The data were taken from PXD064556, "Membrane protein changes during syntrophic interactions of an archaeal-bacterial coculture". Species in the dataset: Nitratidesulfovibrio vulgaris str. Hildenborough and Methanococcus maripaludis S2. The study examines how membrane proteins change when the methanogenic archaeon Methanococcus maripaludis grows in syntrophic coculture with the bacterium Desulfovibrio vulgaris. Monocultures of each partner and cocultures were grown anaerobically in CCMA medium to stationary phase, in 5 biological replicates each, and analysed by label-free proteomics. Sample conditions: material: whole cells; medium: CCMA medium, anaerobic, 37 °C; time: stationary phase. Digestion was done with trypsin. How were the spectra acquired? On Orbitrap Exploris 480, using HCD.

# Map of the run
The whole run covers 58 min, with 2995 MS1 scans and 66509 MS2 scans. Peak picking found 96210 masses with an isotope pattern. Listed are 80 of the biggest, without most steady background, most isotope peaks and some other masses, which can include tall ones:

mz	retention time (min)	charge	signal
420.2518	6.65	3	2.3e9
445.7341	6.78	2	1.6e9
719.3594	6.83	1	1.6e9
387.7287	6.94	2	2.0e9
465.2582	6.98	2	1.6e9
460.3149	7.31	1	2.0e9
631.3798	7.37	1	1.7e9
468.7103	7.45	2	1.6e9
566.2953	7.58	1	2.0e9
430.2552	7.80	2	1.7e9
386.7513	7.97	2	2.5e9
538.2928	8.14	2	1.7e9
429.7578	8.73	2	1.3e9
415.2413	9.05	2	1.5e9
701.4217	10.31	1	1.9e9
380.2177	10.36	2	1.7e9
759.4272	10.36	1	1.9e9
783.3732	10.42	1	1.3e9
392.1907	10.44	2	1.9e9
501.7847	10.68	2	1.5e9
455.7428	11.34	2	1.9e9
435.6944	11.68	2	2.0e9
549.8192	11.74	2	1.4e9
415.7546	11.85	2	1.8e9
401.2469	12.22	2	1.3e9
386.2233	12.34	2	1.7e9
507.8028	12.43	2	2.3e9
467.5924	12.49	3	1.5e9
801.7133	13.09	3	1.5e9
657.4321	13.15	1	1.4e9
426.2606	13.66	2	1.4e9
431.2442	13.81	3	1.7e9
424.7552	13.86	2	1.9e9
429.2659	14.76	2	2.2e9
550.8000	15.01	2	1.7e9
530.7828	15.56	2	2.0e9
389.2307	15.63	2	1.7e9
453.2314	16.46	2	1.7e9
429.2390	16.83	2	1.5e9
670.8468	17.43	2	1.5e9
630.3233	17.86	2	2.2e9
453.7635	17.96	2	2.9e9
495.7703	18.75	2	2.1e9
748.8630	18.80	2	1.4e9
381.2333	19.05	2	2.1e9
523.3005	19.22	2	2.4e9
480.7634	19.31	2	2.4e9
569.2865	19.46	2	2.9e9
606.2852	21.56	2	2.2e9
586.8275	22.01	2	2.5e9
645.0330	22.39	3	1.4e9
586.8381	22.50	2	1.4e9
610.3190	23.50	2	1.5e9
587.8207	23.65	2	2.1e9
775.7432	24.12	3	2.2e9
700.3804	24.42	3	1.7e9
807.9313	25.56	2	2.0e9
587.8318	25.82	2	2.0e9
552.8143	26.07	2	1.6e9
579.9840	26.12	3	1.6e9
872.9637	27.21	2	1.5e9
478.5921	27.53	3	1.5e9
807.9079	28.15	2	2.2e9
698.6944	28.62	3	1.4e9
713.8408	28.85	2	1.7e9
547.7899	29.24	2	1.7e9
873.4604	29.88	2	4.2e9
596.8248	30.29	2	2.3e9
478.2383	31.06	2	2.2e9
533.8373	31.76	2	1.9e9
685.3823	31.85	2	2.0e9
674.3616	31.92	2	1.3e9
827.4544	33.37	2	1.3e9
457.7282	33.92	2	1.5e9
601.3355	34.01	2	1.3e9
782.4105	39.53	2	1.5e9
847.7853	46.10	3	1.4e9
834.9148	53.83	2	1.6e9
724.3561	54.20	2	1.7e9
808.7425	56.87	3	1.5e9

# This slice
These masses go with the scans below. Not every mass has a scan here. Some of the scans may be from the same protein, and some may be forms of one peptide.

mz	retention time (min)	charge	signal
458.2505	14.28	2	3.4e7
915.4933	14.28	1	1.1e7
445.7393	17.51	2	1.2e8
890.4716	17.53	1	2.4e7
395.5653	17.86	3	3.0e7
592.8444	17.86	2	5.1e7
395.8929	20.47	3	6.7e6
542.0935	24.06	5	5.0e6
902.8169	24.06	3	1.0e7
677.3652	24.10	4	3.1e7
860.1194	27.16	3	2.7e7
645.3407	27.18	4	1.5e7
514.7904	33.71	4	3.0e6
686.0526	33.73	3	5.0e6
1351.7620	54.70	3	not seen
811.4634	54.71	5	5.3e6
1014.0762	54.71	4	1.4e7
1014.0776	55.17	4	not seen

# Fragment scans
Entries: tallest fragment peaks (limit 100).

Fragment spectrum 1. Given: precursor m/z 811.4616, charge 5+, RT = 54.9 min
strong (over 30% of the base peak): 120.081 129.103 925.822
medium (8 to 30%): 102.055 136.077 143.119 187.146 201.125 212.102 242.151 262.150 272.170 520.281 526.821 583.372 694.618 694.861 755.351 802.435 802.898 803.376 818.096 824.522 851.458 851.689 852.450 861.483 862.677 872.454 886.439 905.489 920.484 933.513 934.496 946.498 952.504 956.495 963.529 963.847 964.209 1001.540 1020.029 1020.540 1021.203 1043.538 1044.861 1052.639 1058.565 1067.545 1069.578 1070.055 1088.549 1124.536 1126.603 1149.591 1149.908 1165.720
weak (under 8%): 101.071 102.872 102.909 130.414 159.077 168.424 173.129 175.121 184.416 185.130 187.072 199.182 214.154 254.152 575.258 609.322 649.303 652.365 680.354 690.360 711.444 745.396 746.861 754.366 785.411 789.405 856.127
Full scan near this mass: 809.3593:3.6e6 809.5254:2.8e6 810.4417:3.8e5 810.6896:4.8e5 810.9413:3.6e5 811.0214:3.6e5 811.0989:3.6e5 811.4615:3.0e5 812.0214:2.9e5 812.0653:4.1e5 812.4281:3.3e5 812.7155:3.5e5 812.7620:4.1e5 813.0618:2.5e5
Ion assignments:
- 175.121: y1
- 1020.029: y18(2+)
- 680.354: y18(3+)
- 925.822: y25(3+)
- 963.529: y26(3+)
- 583.372: b5
- 711.444: b7
- 824.522: b8
- 1052.639: b10
- 526.821: b10(2+)
- 1165.720: b11
- 956.495: y9-H2O
- 886.439: y16-NH3(2+)
- 242.151: internal IGA
- 101.071: imm. Q
- 102.055: imm. E
Peptide: KVLEIGAIVEILPNLEALVHISQLDTNRVEQASDVAR
Certainty: 60%
Source protein: Polyribonucleotide nucleotidyltransferase (pnp, Q72ER6, Nitratidesulfovibrio vulgaris), if the peptide is right

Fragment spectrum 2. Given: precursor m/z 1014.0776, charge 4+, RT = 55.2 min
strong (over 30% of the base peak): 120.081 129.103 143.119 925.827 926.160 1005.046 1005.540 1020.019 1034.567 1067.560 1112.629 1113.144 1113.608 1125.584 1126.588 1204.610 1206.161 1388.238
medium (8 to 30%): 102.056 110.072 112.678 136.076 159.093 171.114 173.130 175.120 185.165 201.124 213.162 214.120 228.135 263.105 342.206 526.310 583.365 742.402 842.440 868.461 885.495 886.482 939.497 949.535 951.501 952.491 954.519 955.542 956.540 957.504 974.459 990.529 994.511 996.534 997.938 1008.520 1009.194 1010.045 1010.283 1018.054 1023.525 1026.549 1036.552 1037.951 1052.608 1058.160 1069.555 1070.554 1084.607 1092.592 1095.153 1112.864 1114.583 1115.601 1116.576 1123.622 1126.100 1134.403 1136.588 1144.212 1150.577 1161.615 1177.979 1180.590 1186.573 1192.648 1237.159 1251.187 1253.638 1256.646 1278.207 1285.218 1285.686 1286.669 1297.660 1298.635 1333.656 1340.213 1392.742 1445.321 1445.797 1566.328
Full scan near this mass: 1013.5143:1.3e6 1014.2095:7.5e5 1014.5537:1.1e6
Ion assignments:
- 175.120: y1
- 951.501: y17(2+)
- 1020.019: y18(2+)
- 1069.555: y19(2+)
- 1126.100: y20(2+)
- 1161.615: y21(2+)
- 1388.238: y25(2+)
- 925.827: y25(3+)
- 583.365: b11(2+)
- 842.440: y15-H2O(2+)
- 102.056: imm. E
- 110.072: imm. H
- 926.160: y25(3+) M+1
Peptide: KVLEIGAIVEILPNLEALVHISQLDTNRVEQASDVAR
Certainty: 60%
Source protein: Polyribonucleotide nucleotidyltransferase (pnp, Q72ER6, Nitratidesulfovibrio vulgaris), if the peptide is right

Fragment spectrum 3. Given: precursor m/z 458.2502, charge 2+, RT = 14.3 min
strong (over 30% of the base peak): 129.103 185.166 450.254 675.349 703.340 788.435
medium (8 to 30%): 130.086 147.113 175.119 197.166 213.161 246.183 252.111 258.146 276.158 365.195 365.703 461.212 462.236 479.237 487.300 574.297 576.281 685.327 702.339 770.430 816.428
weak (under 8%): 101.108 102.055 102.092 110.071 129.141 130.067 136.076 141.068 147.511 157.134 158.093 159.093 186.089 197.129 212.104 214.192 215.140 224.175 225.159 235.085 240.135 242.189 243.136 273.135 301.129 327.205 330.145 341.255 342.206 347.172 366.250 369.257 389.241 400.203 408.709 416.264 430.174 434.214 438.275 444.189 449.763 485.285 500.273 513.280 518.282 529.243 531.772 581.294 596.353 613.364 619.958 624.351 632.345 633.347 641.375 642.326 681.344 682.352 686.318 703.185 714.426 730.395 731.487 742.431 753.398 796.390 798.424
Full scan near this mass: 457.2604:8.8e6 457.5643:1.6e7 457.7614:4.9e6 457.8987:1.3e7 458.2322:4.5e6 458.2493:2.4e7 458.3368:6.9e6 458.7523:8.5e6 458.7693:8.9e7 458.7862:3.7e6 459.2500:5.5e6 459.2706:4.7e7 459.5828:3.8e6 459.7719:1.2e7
Ion assignments:
- 175.119: y1
- 347.172: y3
- 461.212: y4
- 574.297: y5
- 703.340: y6
- 816.428: y7
- 213.161: b2
- 342.206: b3
- 158.093: y1-NH3
- 330.145: y3-NH3
- 444.189: y4-NH3
- 685.327: y6-H2O
- 686.318: y6-NH3
- 400.203: y7-NH3(2+)
- 185.166: a2
- 102.055: imm. E
Peptide: VIEINGDR
Certainty: 99%
Source protein: Polyribonucleotide nucleotidyltransferase (pnp, Q72ER6, Nitratidesulfovibrio vulgaris)
Likely co-fragmented peptide: KLVNWEK (2+, m/z 458.77): y1 147.113, b2 242.189, y2 276.158, b3 341.255, y3 462.236, y4 576.281, b5 641.375, y5 675.349, y6 788.435

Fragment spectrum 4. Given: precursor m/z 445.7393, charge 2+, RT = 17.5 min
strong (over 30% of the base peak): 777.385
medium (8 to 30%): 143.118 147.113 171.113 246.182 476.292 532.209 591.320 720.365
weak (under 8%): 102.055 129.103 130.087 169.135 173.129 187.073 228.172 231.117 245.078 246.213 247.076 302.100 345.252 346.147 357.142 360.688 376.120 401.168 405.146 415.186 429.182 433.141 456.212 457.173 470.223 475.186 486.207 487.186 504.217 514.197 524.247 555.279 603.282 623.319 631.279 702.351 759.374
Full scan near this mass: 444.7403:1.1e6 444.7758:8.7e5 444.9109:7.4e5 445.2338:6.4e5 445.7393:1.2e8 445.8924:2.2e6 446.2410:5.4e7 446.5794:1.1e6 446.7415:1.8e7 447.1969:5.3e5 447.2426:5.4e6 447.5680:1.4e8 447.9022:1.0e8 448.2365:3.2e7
Ion assignments:
- 147.113: y1
- 246.182: y2
- 345.252: y3
- 476.292: y4
- 591.320: y5
- 720.365: y6
- 360.688: y6(2+)
- 777.385: y7
- 171.113: b2
- 415.186: b4
- 129.103: y1-H2O
- 130.087: y1-NH3
- 228.172: y2-H2O
- 702.351: y6-H2O
- 759.374: y7-H2O
- 143.118: a2
- 187.073: internal GE
- 231.117: internal MV
- 245.078: internal ED
- 247.076: internal DM
- 302.100: internal GED
- 346.147: internal DMV
- 376.120: internal EDM
- 433.141: internal GEDM
- 475.186: internal EDMV
- 102.055: imm. E
Peptide: LGEDMVVK
Certainty: 99%
Source protein: Polyribonucleotide nucleotidyltransferase (pnp, Q72ER6, Nitratidesulfovibrio vulgaris)

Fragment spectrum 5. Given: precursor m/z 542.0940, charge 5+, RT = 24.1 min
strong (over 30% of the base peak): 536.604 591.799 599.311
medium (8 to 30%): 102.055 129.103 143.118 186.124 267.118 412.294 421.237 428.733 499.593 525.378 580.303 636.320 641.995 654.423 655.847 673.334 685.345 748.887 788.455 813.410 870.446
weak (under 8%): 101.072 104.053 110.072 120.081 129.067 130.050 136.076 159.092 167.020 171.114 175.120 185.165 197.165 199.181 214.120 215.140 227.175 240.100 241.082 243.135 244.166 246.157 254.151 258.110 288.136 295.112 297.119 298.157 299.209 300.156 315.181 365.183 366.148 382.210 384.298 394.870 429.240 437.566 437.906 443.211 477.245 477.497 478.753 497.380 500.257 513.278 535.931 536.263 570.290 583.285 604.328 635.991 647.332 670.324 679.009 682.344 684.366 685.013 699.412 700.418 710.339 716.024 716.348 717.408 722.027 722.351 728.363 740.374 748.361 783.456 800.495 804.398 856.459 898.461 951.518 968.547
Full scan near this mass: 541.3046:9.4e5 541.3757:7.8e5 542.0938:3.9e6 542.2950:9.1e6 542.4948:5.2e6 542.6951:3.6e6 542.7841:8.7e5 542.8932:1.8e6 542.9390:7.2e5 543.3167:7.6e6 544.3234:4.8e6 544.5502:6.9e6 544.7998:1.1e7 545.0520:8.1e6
Ion assignments:
- 175.120: y1
- 513.278: y5
- 421.237: y8(2+)
- 478.753: y9(2+)
- 591.799: y11(2+)
- 394.870: y11(3+)
- 655.847: y12(2+)
- 437.566: y12(3+)
- 748.887: y13(2+)
- 499.593: y13(3+)
- 813.410: y14(2+)
- 580.303: y15(3+)
- 898.461: y16(2+)
- 599.311: y16(3+)
- 641.995: y17(3+)
- 685.013: y18(3+)
- 299.209: b3
- 412.294: b4
- 525.378: b5
- 654.423: b6
- 968.547: b9
- 583.285: y11-NH3(2+)
- 647.332: y12-NH3(2+)
- 740.374: y13-NH3(2+)
- 804.398: y14-H2O(2+)
- 951.518: b9-NH3
- 384.298: a4
- 497.380: a5
- 143.118: internal AV-CO
- 171.114: internal AV
- 199.181: internal LL-CO
- 215.140: internal LE-CO
- 227.175: internal LL
- 240.100: internal EQ-H2O
- 243.135: internal LE
- 258.110: internal EQ
- 300.156: internal GIE
- 315.181: internal WK
- 101.072: imm. Q
- 102.055: imm. E
- 159.092: imm. W
- 685.345: y18(3+) M+1
Peptide: KAVLLEEQGIEWKPEDTARPSGPR
Certainty: 99%
Source protein: Polyribonucleotide nucleotidyltransferase (pnp, Q72ER6, Nitratidesulfovibrio vulgaris)

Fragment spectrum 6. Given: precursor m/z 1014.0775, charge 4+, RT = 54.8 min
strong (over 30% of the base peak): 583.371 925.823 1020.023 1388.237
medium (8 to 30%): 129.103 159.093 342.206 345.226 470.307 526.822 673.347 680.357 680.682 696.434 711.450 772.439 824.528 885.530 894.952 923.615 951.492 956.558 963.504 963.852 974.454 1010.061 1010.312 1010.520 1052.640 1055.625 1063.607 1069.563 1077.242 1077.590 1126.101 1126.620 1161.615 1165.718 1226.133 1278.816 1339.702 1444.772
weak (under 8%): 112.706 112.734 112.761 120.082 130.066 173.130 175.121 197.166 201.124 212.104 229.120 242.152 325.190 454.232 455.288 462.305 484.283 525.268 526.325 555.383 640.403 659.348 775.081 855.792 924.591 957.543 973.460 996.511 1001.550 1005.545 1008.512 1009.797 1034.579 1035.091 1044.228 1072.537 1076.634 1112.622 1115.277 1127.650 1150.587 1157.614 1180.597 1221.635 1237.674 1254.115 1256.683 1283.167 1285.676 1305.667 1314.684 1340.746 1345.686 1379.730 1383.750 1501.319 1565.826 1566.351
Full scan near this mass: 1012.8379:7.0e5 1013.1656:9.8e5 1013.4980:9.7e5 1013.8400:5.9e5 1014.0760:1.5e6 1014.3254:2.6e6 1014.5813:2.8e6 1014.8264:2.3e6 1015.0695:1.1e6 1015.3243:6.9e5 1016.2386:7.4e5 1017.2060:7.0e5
Ion assignments:
- 175.121: y1
- 345.226: y3
- 1345.686: y12
- 673.347: y12(2+)
- 525.268: y14(3+)
- 894.952: y16(2+)
- 951.492: y17(2+)
- 1020.023: y18(2+)
- 680.357: y18(3+)
- 1069.563: y19(2+)
- 1126.101: y20(2+)
- 1161.615: y21(2+)
- 1226.133: y22(2+)
- 1339.702: y24(2+)
- 1388.237: y25(2+)
- 925.823: y25(3+)
- 1444.772: y26(2+)
- 963.504: y26(3+)
- 1501.319: y27(2+)
- 1565.826: y28(2+)
- 1044.228: y28(3+)
- 1077.242: y29(3+)
- 1157.614: y32(3+)
- 583.371: b5
- 640.403: b6
- 711.450: b7
- 824.528: b8
- 462.305: b9(2+)
- 1052.640: b10
- 526.822: b10(2+)
- 1165.718: b11
- 1278.816: b12
- 1076.634: b20(2+)
- 1379.730: y25-NH3(2+)
- 1009.797: precursor-NH3(4+)
- 173.130: internal IS-CO
- 201.124: internal IS
- 212.104: internal PN
- 229.120: internal VE
- 242.152: internal QL
- 325.190: internal LPN
- 342.206: internal VLE
- 454.232: internal PNLE
- 455.288: internal VLEI
Peptide: KVLEIGAIVEILPNLEALVHISQLDTNRVEQASDVAR
Certainty: 90%
Source protein: Polyribonucleotide nucleotidyltransferase (pnp, Q72ER6, Nitratidesulfovibrio vulgaris)

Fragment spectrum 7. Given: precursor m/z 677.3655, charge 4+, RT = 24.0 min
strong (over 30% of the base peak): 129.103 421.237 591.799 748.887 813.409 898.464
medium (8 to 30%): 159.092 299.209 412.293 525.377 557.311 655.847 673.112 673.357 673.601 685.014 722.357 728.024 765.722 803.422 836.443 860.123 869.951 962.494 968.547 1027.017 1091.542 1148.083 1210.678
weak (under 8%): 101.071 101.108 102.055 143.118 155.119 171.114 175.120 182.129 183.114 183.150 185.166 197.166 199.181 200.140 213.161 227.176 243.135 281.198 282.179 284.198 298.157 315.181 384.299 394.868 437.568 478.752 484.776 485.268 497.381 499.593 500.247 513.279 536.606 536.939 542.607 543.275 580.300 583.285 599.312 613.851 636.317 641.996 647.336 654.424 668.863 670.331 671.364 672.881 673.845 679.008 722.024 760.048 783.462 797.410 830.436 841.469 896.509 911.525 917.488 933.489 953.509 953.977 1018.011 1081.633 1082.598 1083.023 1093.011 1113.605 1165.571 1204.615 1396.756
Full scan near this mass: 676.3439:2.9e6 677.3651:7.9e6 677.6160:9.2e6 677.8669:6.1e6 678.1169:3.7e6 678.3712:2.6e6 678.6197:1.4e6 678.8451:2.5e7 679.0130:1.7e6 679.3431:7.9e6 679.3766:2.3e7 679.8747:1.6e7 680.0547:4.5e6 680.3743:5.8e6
The same neutral mass as scan 5, in a different charge state and at about the same time. Shared peaks include scan 5's y13(2+), y13(3+), y14(2+), y15(3+), y16(2+), y16(3+), y17(3+) and y18(3+).
Ion assignments:
- 175.120: y1
- 513.279: y5
- 841.469: y8
- 421.237: y8(2+)
- 478.752: y9(2+)
- 543.275: y10(2+)
- 591.799: y11(2+)
- 394.868: y11(3+)
- 655.847: y12(2+)
- 437.568: y12(3+)
- 748.887: y13(2+)
- 499.593: y13(3+)
- 813.409: y14(2+)
- 542.607: y14(3+)
- 869.951: y15(2+)
- 580.300: y15(3+)
- 898.464: y16(2+)
- 599.312: y16(3+)
- 962.494: y17(2+)
- 641.996: y17(3+)
- 1027.017: y18(2+)
- 685.014: y18(3+)
- 1091.542: y19(2+)
- 728.024: y19(3+)
- 1148.083: y20(2+)
- 765.722: y20(3+)
- 1204.615: y21(2+)
- 803.422: y21(3+)
- 836.443: y22(3+)
- 860.123: y23(3+)
- 200.140: b2
- 299.209: b3
- 412.293: b4
- 525.377: b5
- 654.424: b6
- 783.462: b7
- 911.525: b8
- 968.547: b9
- 484.776: b9(2+)
- 1081.633: b10
- 1210.678: b11
- 1396.756: b12
- 933.489: b16(2+)
- 1165.571: y11-NH3
- 583.285: y11-NH3(2+)
- 647.336: y12-NH3(2+)
- 953.977: y17-NH3(2+)
- 1018.011: y18-H2O(2+)
- 1083.023: y19-NH3(2+)
- 182.129: b2-H2O
- 183.114: b2-NH3
- 281.198: b3-H2O
- 282.179: b3-NH3
- 101.108: a1
- 384.299: a4
- 497.381: a5
- 673.112: precursor-NH3(4+)
- 143.118: internal AV-CO
- 171.114: internal AV
- 185.166: internal VL-CO
- 199.181: internal LL-CO
- 213.161: internal VL
- 227.176: internal LL
- 243.135: internal LE
- 284.198: internal AVL
- 315.181: internal WK
- 557.311: internal IEWK
- 101.071: imm. Q
- 102.055: imm. E
- 159.092: imm. W
- 673.357: precursor-NH3(4+) M+1
Peptide: KAVLLEEQGIEWKPEDTARPSGPR
Certainty: 99%
Source protein: Polyribonucleotide nucleotidyltransferase (pnp, Q72ER6, Nitratidesulfovibrio vulgaris)

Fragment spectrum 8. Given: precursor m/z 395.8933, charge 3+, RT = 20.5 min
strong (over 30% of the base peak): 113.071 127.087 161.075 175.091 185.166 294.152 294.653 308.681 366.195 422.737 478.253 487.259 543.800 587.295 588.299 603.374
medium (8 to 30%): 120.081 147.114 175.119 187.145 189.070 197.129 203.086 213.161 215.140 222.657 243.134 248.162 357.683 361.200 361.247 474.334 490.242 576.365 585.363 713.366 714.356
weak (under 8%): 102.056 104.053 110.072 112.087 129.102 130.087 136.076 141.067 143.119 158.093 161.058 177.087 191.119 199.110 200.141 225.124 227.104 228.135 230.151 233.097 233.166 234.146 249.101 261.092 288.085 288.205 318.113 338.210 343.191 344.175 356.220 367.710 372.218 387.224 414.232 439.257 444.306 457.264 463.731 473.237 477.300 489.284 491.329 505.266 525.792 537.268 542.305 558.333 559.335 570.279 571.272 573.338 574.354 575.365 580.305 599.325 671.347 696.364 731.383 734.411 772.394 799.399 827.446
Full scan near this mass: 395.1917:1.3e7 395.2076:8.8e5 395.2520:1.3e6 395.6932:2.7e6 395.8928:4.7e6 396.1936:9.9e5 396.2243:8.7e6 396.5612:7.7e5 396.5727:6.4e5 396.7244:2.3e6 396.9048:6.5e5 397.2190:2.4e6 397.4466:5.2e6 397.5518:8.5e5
Against scan 3, the neutral mass is about 270.17 Da heavier. Recurring here: that scan's b2 and y1. Moved by the same mass: that scan's y4 to 731.383 (y6 here).
Ion assignments:
- 175.119: y1
- 288.205: y2
- 444.306: y3
- 222.657: y3(2+)
- 559.335: y4
- 308.681: y5(2+)
- 731.383: y6
- 366.195: y6(2+)
- 422.737: y7(2+)
- 487.259: y8(2+)
- 543.800: y9(2+)
- 213.161: b2
- 158.093: y1-NH3
- 542.305: y4-NH3
- 599.325: y5-NH3
- 713.366: y6-H2O
- 714.356: y6-NH3
- 357.683: y6-NH3(2+)
- 827.446: y7-NH3
- 478.253: y8-H2O(2+)
- 185.166: a2
- 288.085: internal N(deam)GD
- 338.210: internal IEI-H2O
- 356.220: internal IEI
- 102.056: imm. E
- 112.087: imm. R-NH3
Peptide: VIEIN(deam)GDRIR
Certainty: 99%
Source protein: Polyribonucleotide nucleotidyltransferase (pnp, Q72ER6, Nitratidesulfovibrio vulgaris)

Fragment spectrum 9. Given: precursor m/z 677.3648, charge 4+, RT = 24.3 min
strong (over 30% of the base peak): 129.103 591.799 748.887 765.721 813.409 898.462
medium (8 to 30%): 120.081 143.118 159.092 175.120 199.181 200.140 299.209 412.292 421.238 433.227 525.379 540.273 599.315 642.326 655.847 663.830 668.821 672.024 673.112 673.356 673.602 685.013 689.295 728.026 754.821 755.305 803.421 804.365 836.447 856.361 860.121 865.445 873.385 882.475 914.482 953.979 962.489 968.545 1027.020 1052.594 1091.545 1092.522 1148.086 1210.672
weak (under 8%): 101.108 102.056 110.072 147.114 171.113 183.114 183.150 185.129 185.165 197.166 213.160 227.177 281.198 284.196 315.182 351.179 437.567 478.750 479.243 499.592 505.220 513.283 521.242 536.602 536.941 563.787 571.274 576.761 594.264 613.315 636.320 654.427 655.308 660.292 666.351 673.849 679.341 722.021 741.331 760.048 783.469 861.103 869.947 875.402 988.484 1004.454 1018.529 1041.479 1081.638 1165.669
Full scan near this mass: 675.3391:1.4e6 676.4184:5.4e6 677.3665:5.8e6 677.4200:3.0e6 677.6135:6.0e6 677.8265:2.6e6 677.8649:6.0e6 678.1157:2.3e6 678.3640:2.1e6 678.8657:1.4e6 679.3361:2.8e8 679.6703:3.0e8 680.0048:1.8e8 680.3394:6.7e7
Same precursor as scan 7 and at about the same time. Shared peaks include scan 7's y18(3+), y19(2+), y19(3+), y20(2+), y20(3+), y21(3+), y22(3+) and y23(3+).
Ion assignments:
- 175.120: y1
- 513.283: y5
- 421.238: y8(2+)
- 478.750: y9(2+)
- 591.799: y11(2+)
- 655.847: y12(2+)
- 437.567: y12(3+)
- 748.887: y13(2+)
- 499.592: y13(3+)
- 813.409: y14(2+)
- 869.947: y15(2+)
- 898.462: y16(2+)
- 599.315: y16(3+)
- 962.489: y17(2+)
- 1027.020: y18(2+)
- 685.013: y18(3+)
- 1091.545: y19(2+)
- 728.026: y19(3+)
- 1148.086: y20(2+)
- 765.721: y20(3+)
- 803.421: y21(3+)
- 836.447: y22(3+)
- 860.121: y23(3+)
- 200.140: b2
- 299.209: b3
- 412.292: b4
- 525.379: b5
- 654.427: b6
- 783.469: b7
- 968.545: b9
- 1081.638: b10
- 1210.672: b11
- 953.979: y17-NH3(2+)
- 183.114: b2-NH3
- 281.198: b3-H2O
- 101.108: a1
- 673.112: precursor-NH3(4+)
- 143.118: internal AV-CO
- 171.113: internal AV
- 185.165: internal VL-CO
- 199.181: internal LL-CO
- 213.160: internal VL
- 227.177: internal LL
- 284.196: internal AVL
- 315.182: internal WK
- 102.056: imm. E
- 159.092: imm. W
Peptide: KAVLLEEQGIEWKPEDTARPSGPR
Certainty: 99%
Source protein: Polyribonucleotide nucleotidyltransferase (pnp, Q72ER6, Nitratidesulfovibrio vulgaris)

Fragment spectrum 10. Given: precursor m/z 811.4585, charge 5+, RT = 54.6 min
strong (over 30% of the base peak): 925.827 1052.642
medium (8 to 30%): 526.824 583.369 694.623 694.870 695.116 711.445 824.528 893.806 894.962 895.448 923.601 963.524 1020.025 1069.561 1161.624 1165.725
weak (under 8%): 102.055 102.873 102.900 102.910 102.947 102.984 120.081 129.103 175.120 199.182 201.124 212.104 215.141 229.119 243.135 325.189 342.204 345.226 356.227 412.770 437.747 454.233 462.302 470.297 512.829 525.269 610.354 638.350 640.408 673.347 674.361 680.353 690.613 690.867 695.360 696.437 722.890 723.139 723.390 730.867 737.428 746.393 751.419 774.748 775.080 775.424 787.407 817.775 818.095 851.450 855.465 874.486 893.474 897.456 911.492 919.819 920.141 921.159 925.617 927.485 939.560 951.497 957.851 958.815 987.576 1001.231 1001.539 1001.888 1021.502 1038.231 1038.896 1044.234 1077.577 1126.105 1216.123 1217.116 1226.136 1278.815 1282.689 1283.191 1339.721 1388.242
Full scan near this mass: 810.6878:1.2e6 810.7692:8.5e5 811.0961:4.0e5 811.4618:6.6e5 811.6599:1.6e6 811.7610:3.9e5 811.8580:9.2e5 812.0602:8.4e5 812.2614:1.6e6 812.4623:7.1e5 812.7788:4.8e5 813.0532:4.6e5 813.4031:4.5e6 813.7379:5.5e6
The same neutral mass as scan 6, at another charge and at about the same time. Shared peaks include that scan's y20(2+), y21(2+), y22(2+), y24(2+), y25(2+), y25(3+), y26(3+) and y28(3+).
Ion assignments:
- 175.120: y1
- 345.226: y3
- 746.393: y7
- 673.347: y12(2+)
- 730.867: y13(2+)
- 787.407: y14(2+)
- 525.269: y14(3+)
- 851.450: y15(2+)
- 894.962: y16(2+)
- 951.497: y17(2+)
- 1020.025: y18(2+)
- 680.353: y18(3+)
- 1069.561: y19(2+)
- 1126.105: y20(2+)
- 1161.624: y21(2+)
- 774.748: y21(3+)
- 1226.136: y22(2+)
- 817.775: y22(3+)
- 1282.689: y23(2+)
- 855.465: y23(3+)
- 1339.721: y24(2+)
- 893.474: y24(3+)
- 1388.242: y25(2+)
- 925.827: y25(3+)
- 963.524: y26(3+)
- 1001.231: y27(3+)
- 1044.234: y28(3+)
- 470.297: b4
- 640.408: b6
- 711.445: b7
- 356.227: b7(2+)
- 824.528: b8
- 412.770: b8(2+)
- 923.601: b9
- 462.302: b9(2+)
- 1052.642: b10
- 526.824: b10(2+)
- 1165.725: b11
- 583.369: b11(2+)
- 1278.815: b12
- 201.124: internal IS
- 212.104: internal PN
- 215.141: internal LE-CO
- 229.119: internal VE
- 243.135: internal LE
- 325.189: internal LPN
- 342.204: internal VLE
- 454.233: internal PNLE
- 102.055: imm. E
- 775.080: y21(3+) M+1
- 893.806: y24(3+) M+1
- 1283.191: y23(2+) M+1
Peptide: KVLEIGAIVEILPNLEALVHISQLDTNRVEQASDVAR
Certainty: 99%
Source protein: Polyribonucleotide nucleotidyltransferase (pnp, Q72ER6, Nitratidesulfovibrio vulgaris)

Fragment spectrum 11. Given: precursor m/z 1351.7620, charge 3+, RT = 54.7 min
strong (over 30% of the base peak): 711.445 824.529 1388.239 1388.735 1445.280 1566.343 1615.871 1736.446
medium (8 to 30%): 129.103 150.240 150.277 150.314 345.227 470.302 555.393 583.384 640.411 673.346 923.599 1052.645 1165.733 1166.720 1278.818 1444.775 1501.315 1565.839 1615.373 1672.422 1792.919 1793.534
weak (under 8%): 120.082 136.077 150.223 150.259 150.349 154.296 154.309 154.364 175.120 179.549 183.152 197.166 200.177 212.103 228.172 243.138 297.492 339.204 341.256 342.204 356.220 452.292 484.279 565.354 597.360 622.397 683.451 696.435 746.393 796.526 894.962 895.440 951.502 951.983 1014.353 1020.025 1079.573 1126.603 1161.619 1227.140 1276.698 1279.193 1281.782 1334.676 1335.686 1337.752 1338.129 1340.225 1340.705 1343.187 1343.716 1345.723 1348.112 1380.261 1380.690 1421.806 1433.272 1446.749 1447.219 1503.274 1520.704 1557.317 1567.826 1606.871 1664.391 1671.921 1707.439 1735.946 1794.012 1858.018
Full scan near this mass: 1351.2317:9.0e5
Same neutral mass as scan 10, in a different charge state and at about the same time. Recurring here: that scan's y3, y7, y12(2+), y16(2+), y17(2+), y18(2+), y21(2+) and y25(2+).
Ion assignments:
- 175.120: y1
- 345.227: y3
- 746.393: y7
- 673.346: y12(2+)
- 894.962: y16(2+)
- 951.502: y17(2+)
- 1020.025: y18(2+)
- 1161.619: y21(2+)
- 1388.239: y25(2+)
- 1444.775: y26(2+)
- 1501.315: y27(2+)
- 1565.839: y28(2+)
- 1615.373: y29(2+)
- 1671.921: y30(2+)
- 1707.439: y31(2+)
- 1735.946: y32(2+)
- 228.172: b2
- 341.256: b3
- 470.302: b4
- 583.384: b5
- 640.411: b6
- 711.445: b7
- 356.220: b7(2+)
- 824.529: b8
- 923.599: b9
- 1052.645: b10
- 1165.733: b11
- 1278.818: b12
- 1557.317: y28-NH3(2+)
- 1606.871: y29-NH3(2+)
- 452.292: b4-H2O
- 622.397: b6-H2O
- 200.177: a2
- 555.393: a5
- 683.451: a7
- 212.103: internal PN
- 243.138: internal LE
- 342.204: internal VLE
- 1388.735: y25(2+) M+1
- 1445.280: y26(2+) M+1
- 1566.343: y28(2+) M+1
- 1615.871: y29(2+) M+1
- 1672.422: y30(2+) M+1
Peptide: KVLEIGAIVEILPNLEALVHISQLDTNRVEQASDVAR
Certainty: 99%
Source protein: Polyribonucleotide nucleotidyltransferase (pnp, Q72ER6, Nitratidesulfovibrio vulgaris)

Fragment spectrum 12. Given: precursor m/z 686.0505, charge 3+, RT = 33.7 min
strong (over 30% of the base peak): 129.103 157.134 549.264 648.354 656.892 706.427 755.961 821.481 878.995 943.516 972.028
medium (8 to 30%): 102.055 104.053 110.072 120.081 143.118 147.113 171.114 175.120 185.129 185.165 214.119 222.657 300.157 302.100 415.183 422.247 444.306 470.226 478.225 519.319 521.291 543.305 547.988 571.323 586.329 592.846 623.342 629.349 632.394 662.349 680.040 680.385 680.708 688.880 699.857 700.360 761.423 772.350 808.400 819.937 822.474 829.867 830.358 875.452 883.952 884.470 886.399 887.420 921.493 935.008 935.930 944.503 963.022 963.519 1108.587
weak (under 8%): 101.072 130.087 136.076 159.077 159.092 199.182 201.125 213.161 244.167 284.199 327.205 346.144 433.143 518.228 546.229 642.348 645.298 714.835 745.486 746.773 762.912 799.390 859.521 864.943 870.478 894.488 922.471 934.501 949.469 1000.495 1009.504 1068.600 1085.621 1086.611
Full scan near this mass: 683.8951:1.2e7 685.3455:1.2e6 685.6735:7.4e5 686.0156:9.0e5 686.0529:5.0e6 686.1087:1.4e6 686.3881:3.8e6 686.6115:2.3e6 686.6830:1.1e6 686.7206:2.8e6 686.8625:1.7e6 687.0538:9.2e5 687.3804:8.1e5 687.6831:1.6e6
Compared with scan 4, this peptide measures about 1165.67 Da heavier. The peaks in common include that scan's b2 and b4. Moved by the same mass, divided by the ion's charge: that scan's y6(2+) to 943.516 (y16(2+) here).
Ion assignments:
- 175.120: y1
- 444.306: y3
- 222.657: y3(2+)
- 422.247: y7(2+)
- 1085.621: y9
- 543.305: y9(2+)
- 592.846: y10(2+)
- 656.892: y11(2+)
- 706.427: y12(2+)
- 755.961: y13(2+)
- 821.481: y14(2+)
- 878.995: y15(2+)
- 586.329: y15(3+)
- 943.516: y16(2+)
- 629.349: y16(3+)
- 972.028: y17(2+)
- 648.354: y17(3+)
- 171.114: b2
- 300.157: b3
- 415.183: b4
- 546.229: b5
- 645.298: b6
- 870.478: y15-NH3(2+)
- 935.008: y16-NH3(2+)
- 963.022: y17-H2O(2+)
- 963.519: y17-NH3(2+)
- 143.118: a2
- 518.228: a5
- 680.040: precursor-H2O(3+)
- 185.165: internal VI-CO
- 213.161: internal VI
- 302.100: internal GED
- 346.144: internal DMV
- 433.143: internal GEDM
- 102.055: imm. E
- 104.053: imm. M
Peptide: LGEDMVVKVIEINGDRIR
Certainty: 99%
Source protein: Polyribonucleotide nucleotidyltransferase (pnp, Q72ER6, Nitratidesulfovibrio vulgaris)

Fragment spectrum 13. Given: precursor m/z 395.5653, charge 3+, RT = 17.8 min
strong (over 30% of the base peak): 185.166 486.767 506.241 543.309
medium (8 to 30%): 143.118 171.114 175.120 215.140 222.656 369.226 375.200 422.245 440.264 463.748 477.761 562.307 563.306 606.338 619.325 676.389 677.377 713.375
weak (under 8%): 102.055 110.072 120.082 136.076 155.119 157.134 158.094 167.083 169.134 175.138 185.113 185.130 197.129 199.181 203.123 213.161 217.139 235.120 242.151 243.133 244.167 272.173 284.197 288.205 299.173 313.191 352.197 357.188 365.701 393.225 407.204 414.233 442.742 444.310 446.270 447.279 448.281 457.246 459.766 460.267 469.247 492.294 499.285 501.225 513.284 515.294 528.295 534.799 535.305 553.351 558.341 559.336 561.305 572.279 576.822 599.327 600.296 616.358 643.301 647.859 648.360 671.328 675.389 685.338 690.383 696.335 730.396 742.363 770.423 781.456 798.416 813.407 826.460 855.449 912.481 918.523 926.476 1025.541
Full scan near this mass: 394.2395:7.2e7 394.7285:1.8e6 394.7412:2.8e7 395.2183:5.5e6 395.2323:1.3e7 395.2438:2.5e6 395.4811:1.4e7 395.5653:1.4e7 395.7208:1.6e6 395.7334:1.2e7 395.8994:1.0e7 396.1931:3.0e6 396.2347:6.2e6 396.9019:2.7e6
Against scan 8, the neutral mass is about 0.98 Da lighter. Shared peaks include scan 8's b2, y1, y2, y3, y3(2+) and y4. Moved by the same mass, divided by the ion's charge: that scan's y6 to 730.396, y6(2+) to 365.701, y7(2+) to 422.245, y8(2+) to 486.767, y9(2+) to 543.309.
Ion assignments:
- 175.120: y1
- 288.205: y2
- 444.310: y3
- 222.656: y3(2+)
- 559.336: y4
- 616.358: y5
- 730.396: y6
- 365.701: y6(2+)
- 422.245: y7(2+)
- 486.767: y8(2+)
- 543.309: y9(2+)
- 213.161: b2
- 158.094: y1-NH3
- 599.327: y5-NH3
- 713.375: y6-NH3
- 357.188: y6-NH3(2+)
- 826.460: y7-NH3
- 477.761: y8-H2O(2+)
- 534.799: y9-NH3(2+)
- 185.166: a2
- 215.140: internal IE-CO
- 243.133: internal IE
- 102.055: imm. E
- 535.305: y9-NH3(2+) M+1
Peptide: VIEINGDRIR
Certainty: 99%
Source protein: Polyribonucleotide nucleotidyltransferase (pnp, Q72ER6, Nitratidesulfovibrio vulgaris)
Likely co-fragmented peptide: LGLAAPHHEVLAPPR (4+, m/z 395.23): b2 171.114, y2 272.173, b3 284.197, y3 369.226, y4 440.264, y5 553.351, y7 781.456, y8 918.523

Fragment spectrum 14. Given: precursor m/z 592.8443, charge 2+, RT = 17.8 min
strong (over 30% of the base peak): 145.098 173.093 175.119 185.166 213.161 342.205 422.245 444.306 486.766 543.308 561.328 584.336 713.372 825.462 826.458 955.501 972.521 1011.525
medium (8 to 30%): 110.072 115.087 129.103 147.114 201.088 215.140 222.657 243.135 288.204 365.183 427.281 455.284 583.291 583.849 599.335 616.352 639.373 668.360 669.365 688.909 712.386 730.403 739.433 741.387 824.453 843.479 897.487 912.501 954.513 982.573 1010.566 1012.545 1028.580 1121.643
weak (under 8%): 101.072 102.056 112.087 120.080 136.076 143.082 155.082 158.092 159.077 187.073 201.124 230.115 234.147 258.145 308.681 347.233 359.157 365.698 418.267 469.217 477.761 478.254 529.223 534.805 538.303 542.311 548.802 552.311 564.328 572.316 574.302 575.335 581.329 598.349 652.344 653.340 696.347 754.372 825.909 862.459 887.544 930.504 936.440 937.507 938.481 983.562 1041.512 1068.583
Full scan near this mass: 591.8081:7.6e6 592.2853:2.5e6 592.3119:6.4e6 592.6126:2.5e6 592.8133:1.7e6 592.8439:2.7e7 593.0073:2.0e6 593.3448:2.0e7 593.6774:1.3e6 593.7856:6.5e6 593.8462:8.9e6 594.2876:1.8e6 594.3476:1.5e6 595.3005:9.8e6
Same neutral mass as scan 13, in a different charge state and at about the same time. Shared peaks include that scan's y2, y3, y5, y6, y6(2+), y7(2+), y8(2+) and y9(2+).
Ion assignments:
- 175.119: y1
- 288.204: y2
- 444.306: y3
- 616.352: y5
- 308.681: y5(2+)
- 730.403: y6
- 365.698: y6(2+)
- 843.479: y7
- 422.245: y7(2+)
- 972.521: y8
- 486.766: y8(2+)
- 543.308: y9(2+)
- 213.161: b2
- 342.205: b3
- 455.284: b4
- 741.387: b7
- 897.487: b8
- 1010.566: b9
- 158.092: y1-NH3
- 427.281: y3-NH3
- 542.311: y4-NH3
- 598.349: y5-H2O
- 599.335: y5-NH3
- 712.386: y6-H2O
- 713.372: y6-NH3
- 825.462: y7-H2O
- 826.458: y7-NH3
- 954.513: y8-H2O
- 955.501: y8-NH3
- 477.761: y8-H2O(2+)
- 478.254: y8-NH3(2+)
- 1068.583: y9-NH3
- 552.311: b5-NH3
- 185.166: a2
- 982.573: a9
- 584.336: precursor-NH3(2+)
- 215.140: internal IE-CO
- 243.135: internal IE
- 102.056: imm. E
- 112.087: imm. R-NH3
Peptide: VIEINGDRIR
Certainty: 99%
Source protein: Polyribonucleotide nucleotidyltransferase (pnp, Q72ER6, Nitratidesulfovibrio vulgaris)

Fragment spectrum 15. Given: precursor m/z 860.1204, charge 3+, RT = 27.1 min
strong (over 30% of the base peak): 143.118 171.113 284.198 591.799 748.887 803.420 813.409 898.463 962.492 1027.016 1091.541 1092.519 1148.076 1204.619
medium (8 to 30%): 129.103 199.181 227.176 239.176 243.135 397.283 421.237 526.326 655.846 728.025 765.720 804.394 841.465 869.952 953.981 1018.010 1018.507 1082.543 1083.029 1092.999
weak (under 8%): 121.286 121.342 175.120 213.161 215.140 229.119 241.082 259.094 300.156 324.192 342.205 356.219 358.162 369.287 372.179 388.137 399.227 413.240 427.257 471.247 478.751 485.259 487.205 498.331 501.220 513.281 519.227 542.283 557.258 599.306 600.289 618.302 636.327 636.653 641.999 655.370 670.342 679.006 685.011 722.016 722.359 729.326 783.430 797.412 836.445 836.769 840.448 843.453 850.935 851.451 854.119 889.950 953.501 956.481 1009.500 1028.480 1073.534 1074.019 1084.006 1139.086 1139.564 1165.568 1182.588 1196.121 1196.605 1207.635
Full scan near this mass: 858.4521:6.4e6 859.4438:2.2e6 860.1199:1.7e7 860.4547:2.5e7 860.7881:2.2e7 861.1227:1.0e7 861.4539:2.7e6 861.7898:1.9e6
Against scan 9, this peptide measures about 128.09 Da lighter. The peaks in common include that scan's y14(2+), y15(2+), y16(2+), y17(2+), y18(2+), y19(2+), y20(2+) and y20(3+). Shifted by that mass: scan 9's b3 to 171.113 (b2 here), b4 to 284.198 (b3 here), b5 to 397.283 (b4 here), b6 to 526.326 (b5 here), b7 to 655.370 (b6 here).
Ion assignments:
- 175.120: y1
- 513.281: y5
- 841.465: y8
- 421.237: y8(2+)
- 478.751: y9(2+)
- 1182.588: y11
- 591.799: y11(2+)
- 655.846: y12(2+)
- 748.887: y13(2+)
- 813.409: y14(2+)
- 869.952: y15(2+)
- 898.463: y16(2+)
- 962.492: y17(2+)
- 1027.016: y18(2+)
- 1091.541: y19(2+)
- 1148.076: y20(2+)
- 765.720: y20(3+)
- 1204.619: y21(2+)
- 171.113: b2
- 284.198: b3
- 397.283: b4
- 526.326: b5
- 655.370: b6
- 783.430: b7
- 840.448: b8
- 1165.568: y11-NH3
- 889.950: y16-NH3(2+)
- 953.981: y17-NH3(2+)
- 1018.010: y18-H2O(2+)
- 1018.507: y18-NH3(2+)
- 1083.029: y19-NH3(2+)
- 1139.564: y20-NH3(2+)
- 803.420: b14-NH3(2+)
- 143.118: a2
- 369.287: a4
- 498.331: a5
- 854.119: precursor-H2O(3+)
- 199.181: internal LL-CO
- 213.161: internal VL
- 215.140: internal LE-CO
- 227.176: internal LL
- 241.082: internal EE-H2O
- 243.135: internal LE
- 259.094: internal EE
- 300.156: internal GIE
- 356.219: internal LLE
- 372.179: internal LEE
- 485.259: internal LLEE
Peptide: AVLLEEQGIEWKPEDTARPSGPR
Certainty: 99%
Source protein: Polyribonucleotide nucleotidyltransferase (pnp, Q72ER6, Nitratidesulfovibrio vulgaris)

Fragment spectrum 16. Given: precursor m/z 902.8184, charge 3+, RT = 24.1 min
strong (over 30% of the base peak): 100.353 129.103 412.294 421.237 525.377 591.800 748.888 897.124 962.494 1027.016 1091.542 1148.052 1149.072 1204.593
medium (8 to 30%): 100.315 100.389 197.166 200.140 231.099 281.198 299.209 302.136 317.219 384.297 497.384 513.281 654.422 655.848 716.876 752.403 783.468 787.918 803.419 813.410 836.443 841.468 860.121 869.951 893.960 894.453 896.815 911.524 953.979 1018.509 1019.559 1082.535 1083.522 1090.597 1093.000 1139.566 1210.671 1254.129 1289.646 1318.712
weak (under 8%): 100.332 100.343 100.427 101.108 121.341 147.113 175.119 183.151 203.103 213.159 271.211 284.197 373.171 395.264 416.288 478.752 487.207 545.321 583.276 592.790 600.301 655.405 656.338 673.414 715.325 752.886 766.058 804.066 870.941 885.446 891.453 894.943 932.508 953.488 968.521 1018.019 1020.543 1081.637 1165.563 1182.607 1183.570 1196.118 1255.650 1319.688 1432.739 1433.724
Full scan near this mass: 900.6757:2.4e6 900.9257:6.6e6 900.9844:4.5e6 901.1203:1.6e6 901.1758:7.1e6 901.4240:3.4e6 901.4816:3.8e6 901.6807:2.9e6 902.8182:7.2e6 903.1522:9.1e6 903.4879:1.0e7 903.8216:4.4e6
The same neutral mass as scan 5, at another charge and at about the same time. The peaks in common include that scan's y1, y5, y8(2+), y9(2+), y11(2+), y12(2+), y13(2+) and y14(2+).
Ion assignments:
- 175.119: y1
- 513.281: y5
- 841.468: y8
- 421.237: y8(2+)
- 478.752: y9(2+)
- 591.800: y11(2+)
- 655.848: y12(2+)
- 748.888: y13(2+)
- 813.410: y14(2+)
- 869.951: y15(2+)
- 962.494: y17(2+)
- 1027.016: y18(2+)
- 1091.542: y19(2+)
- 803.419: y21(3+)
- 836.443: y22(3+)
- 860.121: y23(3+)
- 200.140: b2
- 299.209: b3
- 412.294: b4
- 525.377: b5
- 654.422: b6
- 783.468: b7
- 911.524: b8
- 1081.637: b10
- 1210.671: b11
- 1165.563: y11-NH3
- 953.488: y17-H2O(2+)
- 953.979: y17-NH3(2+)
- 1018.509: y18-NH3(2+)
- 1082.535: y19-H2O(2+)
- 1139.566: y20-NH3(2+)
- 1196.118: y21-NH3(2+)
- 281.198: b3-H2O
- 395.264: b4-NH3
- 101.108: a1
- 271.211: a3
- 384.297: a4
- 497.384: a5
- 896.815: precursor-H2O(3+)
- 213.159: internal VL
- 284.197: internal AVL
Peptide: KAVLLEEQGIEWKPEDTARPSGPR
Certainty: 99%
Source protein: Polyribonucleotide nucleotidyltransferase (pnp, Q72ER6, Nitratidesulfovibrio vulgaris)
Likely co-fragmented peptide: TEAANLDASMQKEVGIK (2+, m/z 902.96): y1 147.113, b2 231.099, b3 302.136, y3 317.219, b4 373.171, y4 416.288, b6 600.301, b7 715.325, y9 1019.559, y10 1090.597, y12 1318.712

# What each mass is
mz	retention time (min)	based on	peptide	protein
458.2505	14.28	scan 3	VIEINGDR	pnp
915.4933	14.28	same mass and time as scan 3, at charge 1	VIEINGDR	pnp
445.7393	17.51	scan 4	LGEDMVVK	pnp
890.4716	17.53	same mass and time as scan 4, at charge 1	LGEDMVVK	pnp
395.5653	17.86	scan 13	VIEINGDRIR	pnp
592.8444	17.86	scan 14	VIEINGDRIR	pnp
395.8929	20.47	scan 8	VIEIN(deam)GDRIR	pnp
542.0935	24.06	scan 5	KAVLLEEQGIEWKPEDTARPSGPR	pnp
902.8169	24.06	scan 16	KAVLLEEQGIEWKPEDTARPSGPR	pnp
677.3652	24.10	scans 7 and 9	KAVLLEEQGIEWKPEDTARPSGPR	pnp
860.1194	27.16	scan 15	AVLLEEQGIEWKPEDTARPSGPR	pnp
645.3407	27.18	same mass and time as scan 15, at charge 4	AVLLEEQGIEWKPEDTARPSGPR	pnp
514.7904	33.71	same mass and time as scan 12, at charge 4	LGEDMVVKVIEINGDRIR	pnp
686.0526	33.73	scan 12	LGEDMVVKVIEINGDRIR	pnp
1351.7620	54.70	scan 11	KVLEIGAIVEILPNLEALVHISQLDTNRVEQASDVAR	pnp
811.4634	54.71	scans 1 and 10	KVLEIGAIVEILPNLEALVHISQLDTNRVEQASDVAR	pnp
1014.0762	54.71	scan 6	KVLEIGAIVEILPNLEALVHISQLDTNRVEQASDVAR	pnp
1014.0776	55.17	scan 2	KVLEIGAIVEILPNLEALVHISQLDTNRVEQASDVAR (uncertain)	pnp, if the peptide is right

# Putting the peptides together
- Scans 3, 4, 5, 6, 7, 8, 9, 10, 11, 12, 13, 14, 15 and 16: 7 peptides of Polyribonucleotide nucleotidyltransferase (pnp, Q72ER6, Nitratidesulfovibrio vulgaris). These scans cover residues 637-691 and 695-718 of its 760 residues. Scans 1 and 2 may belong here too.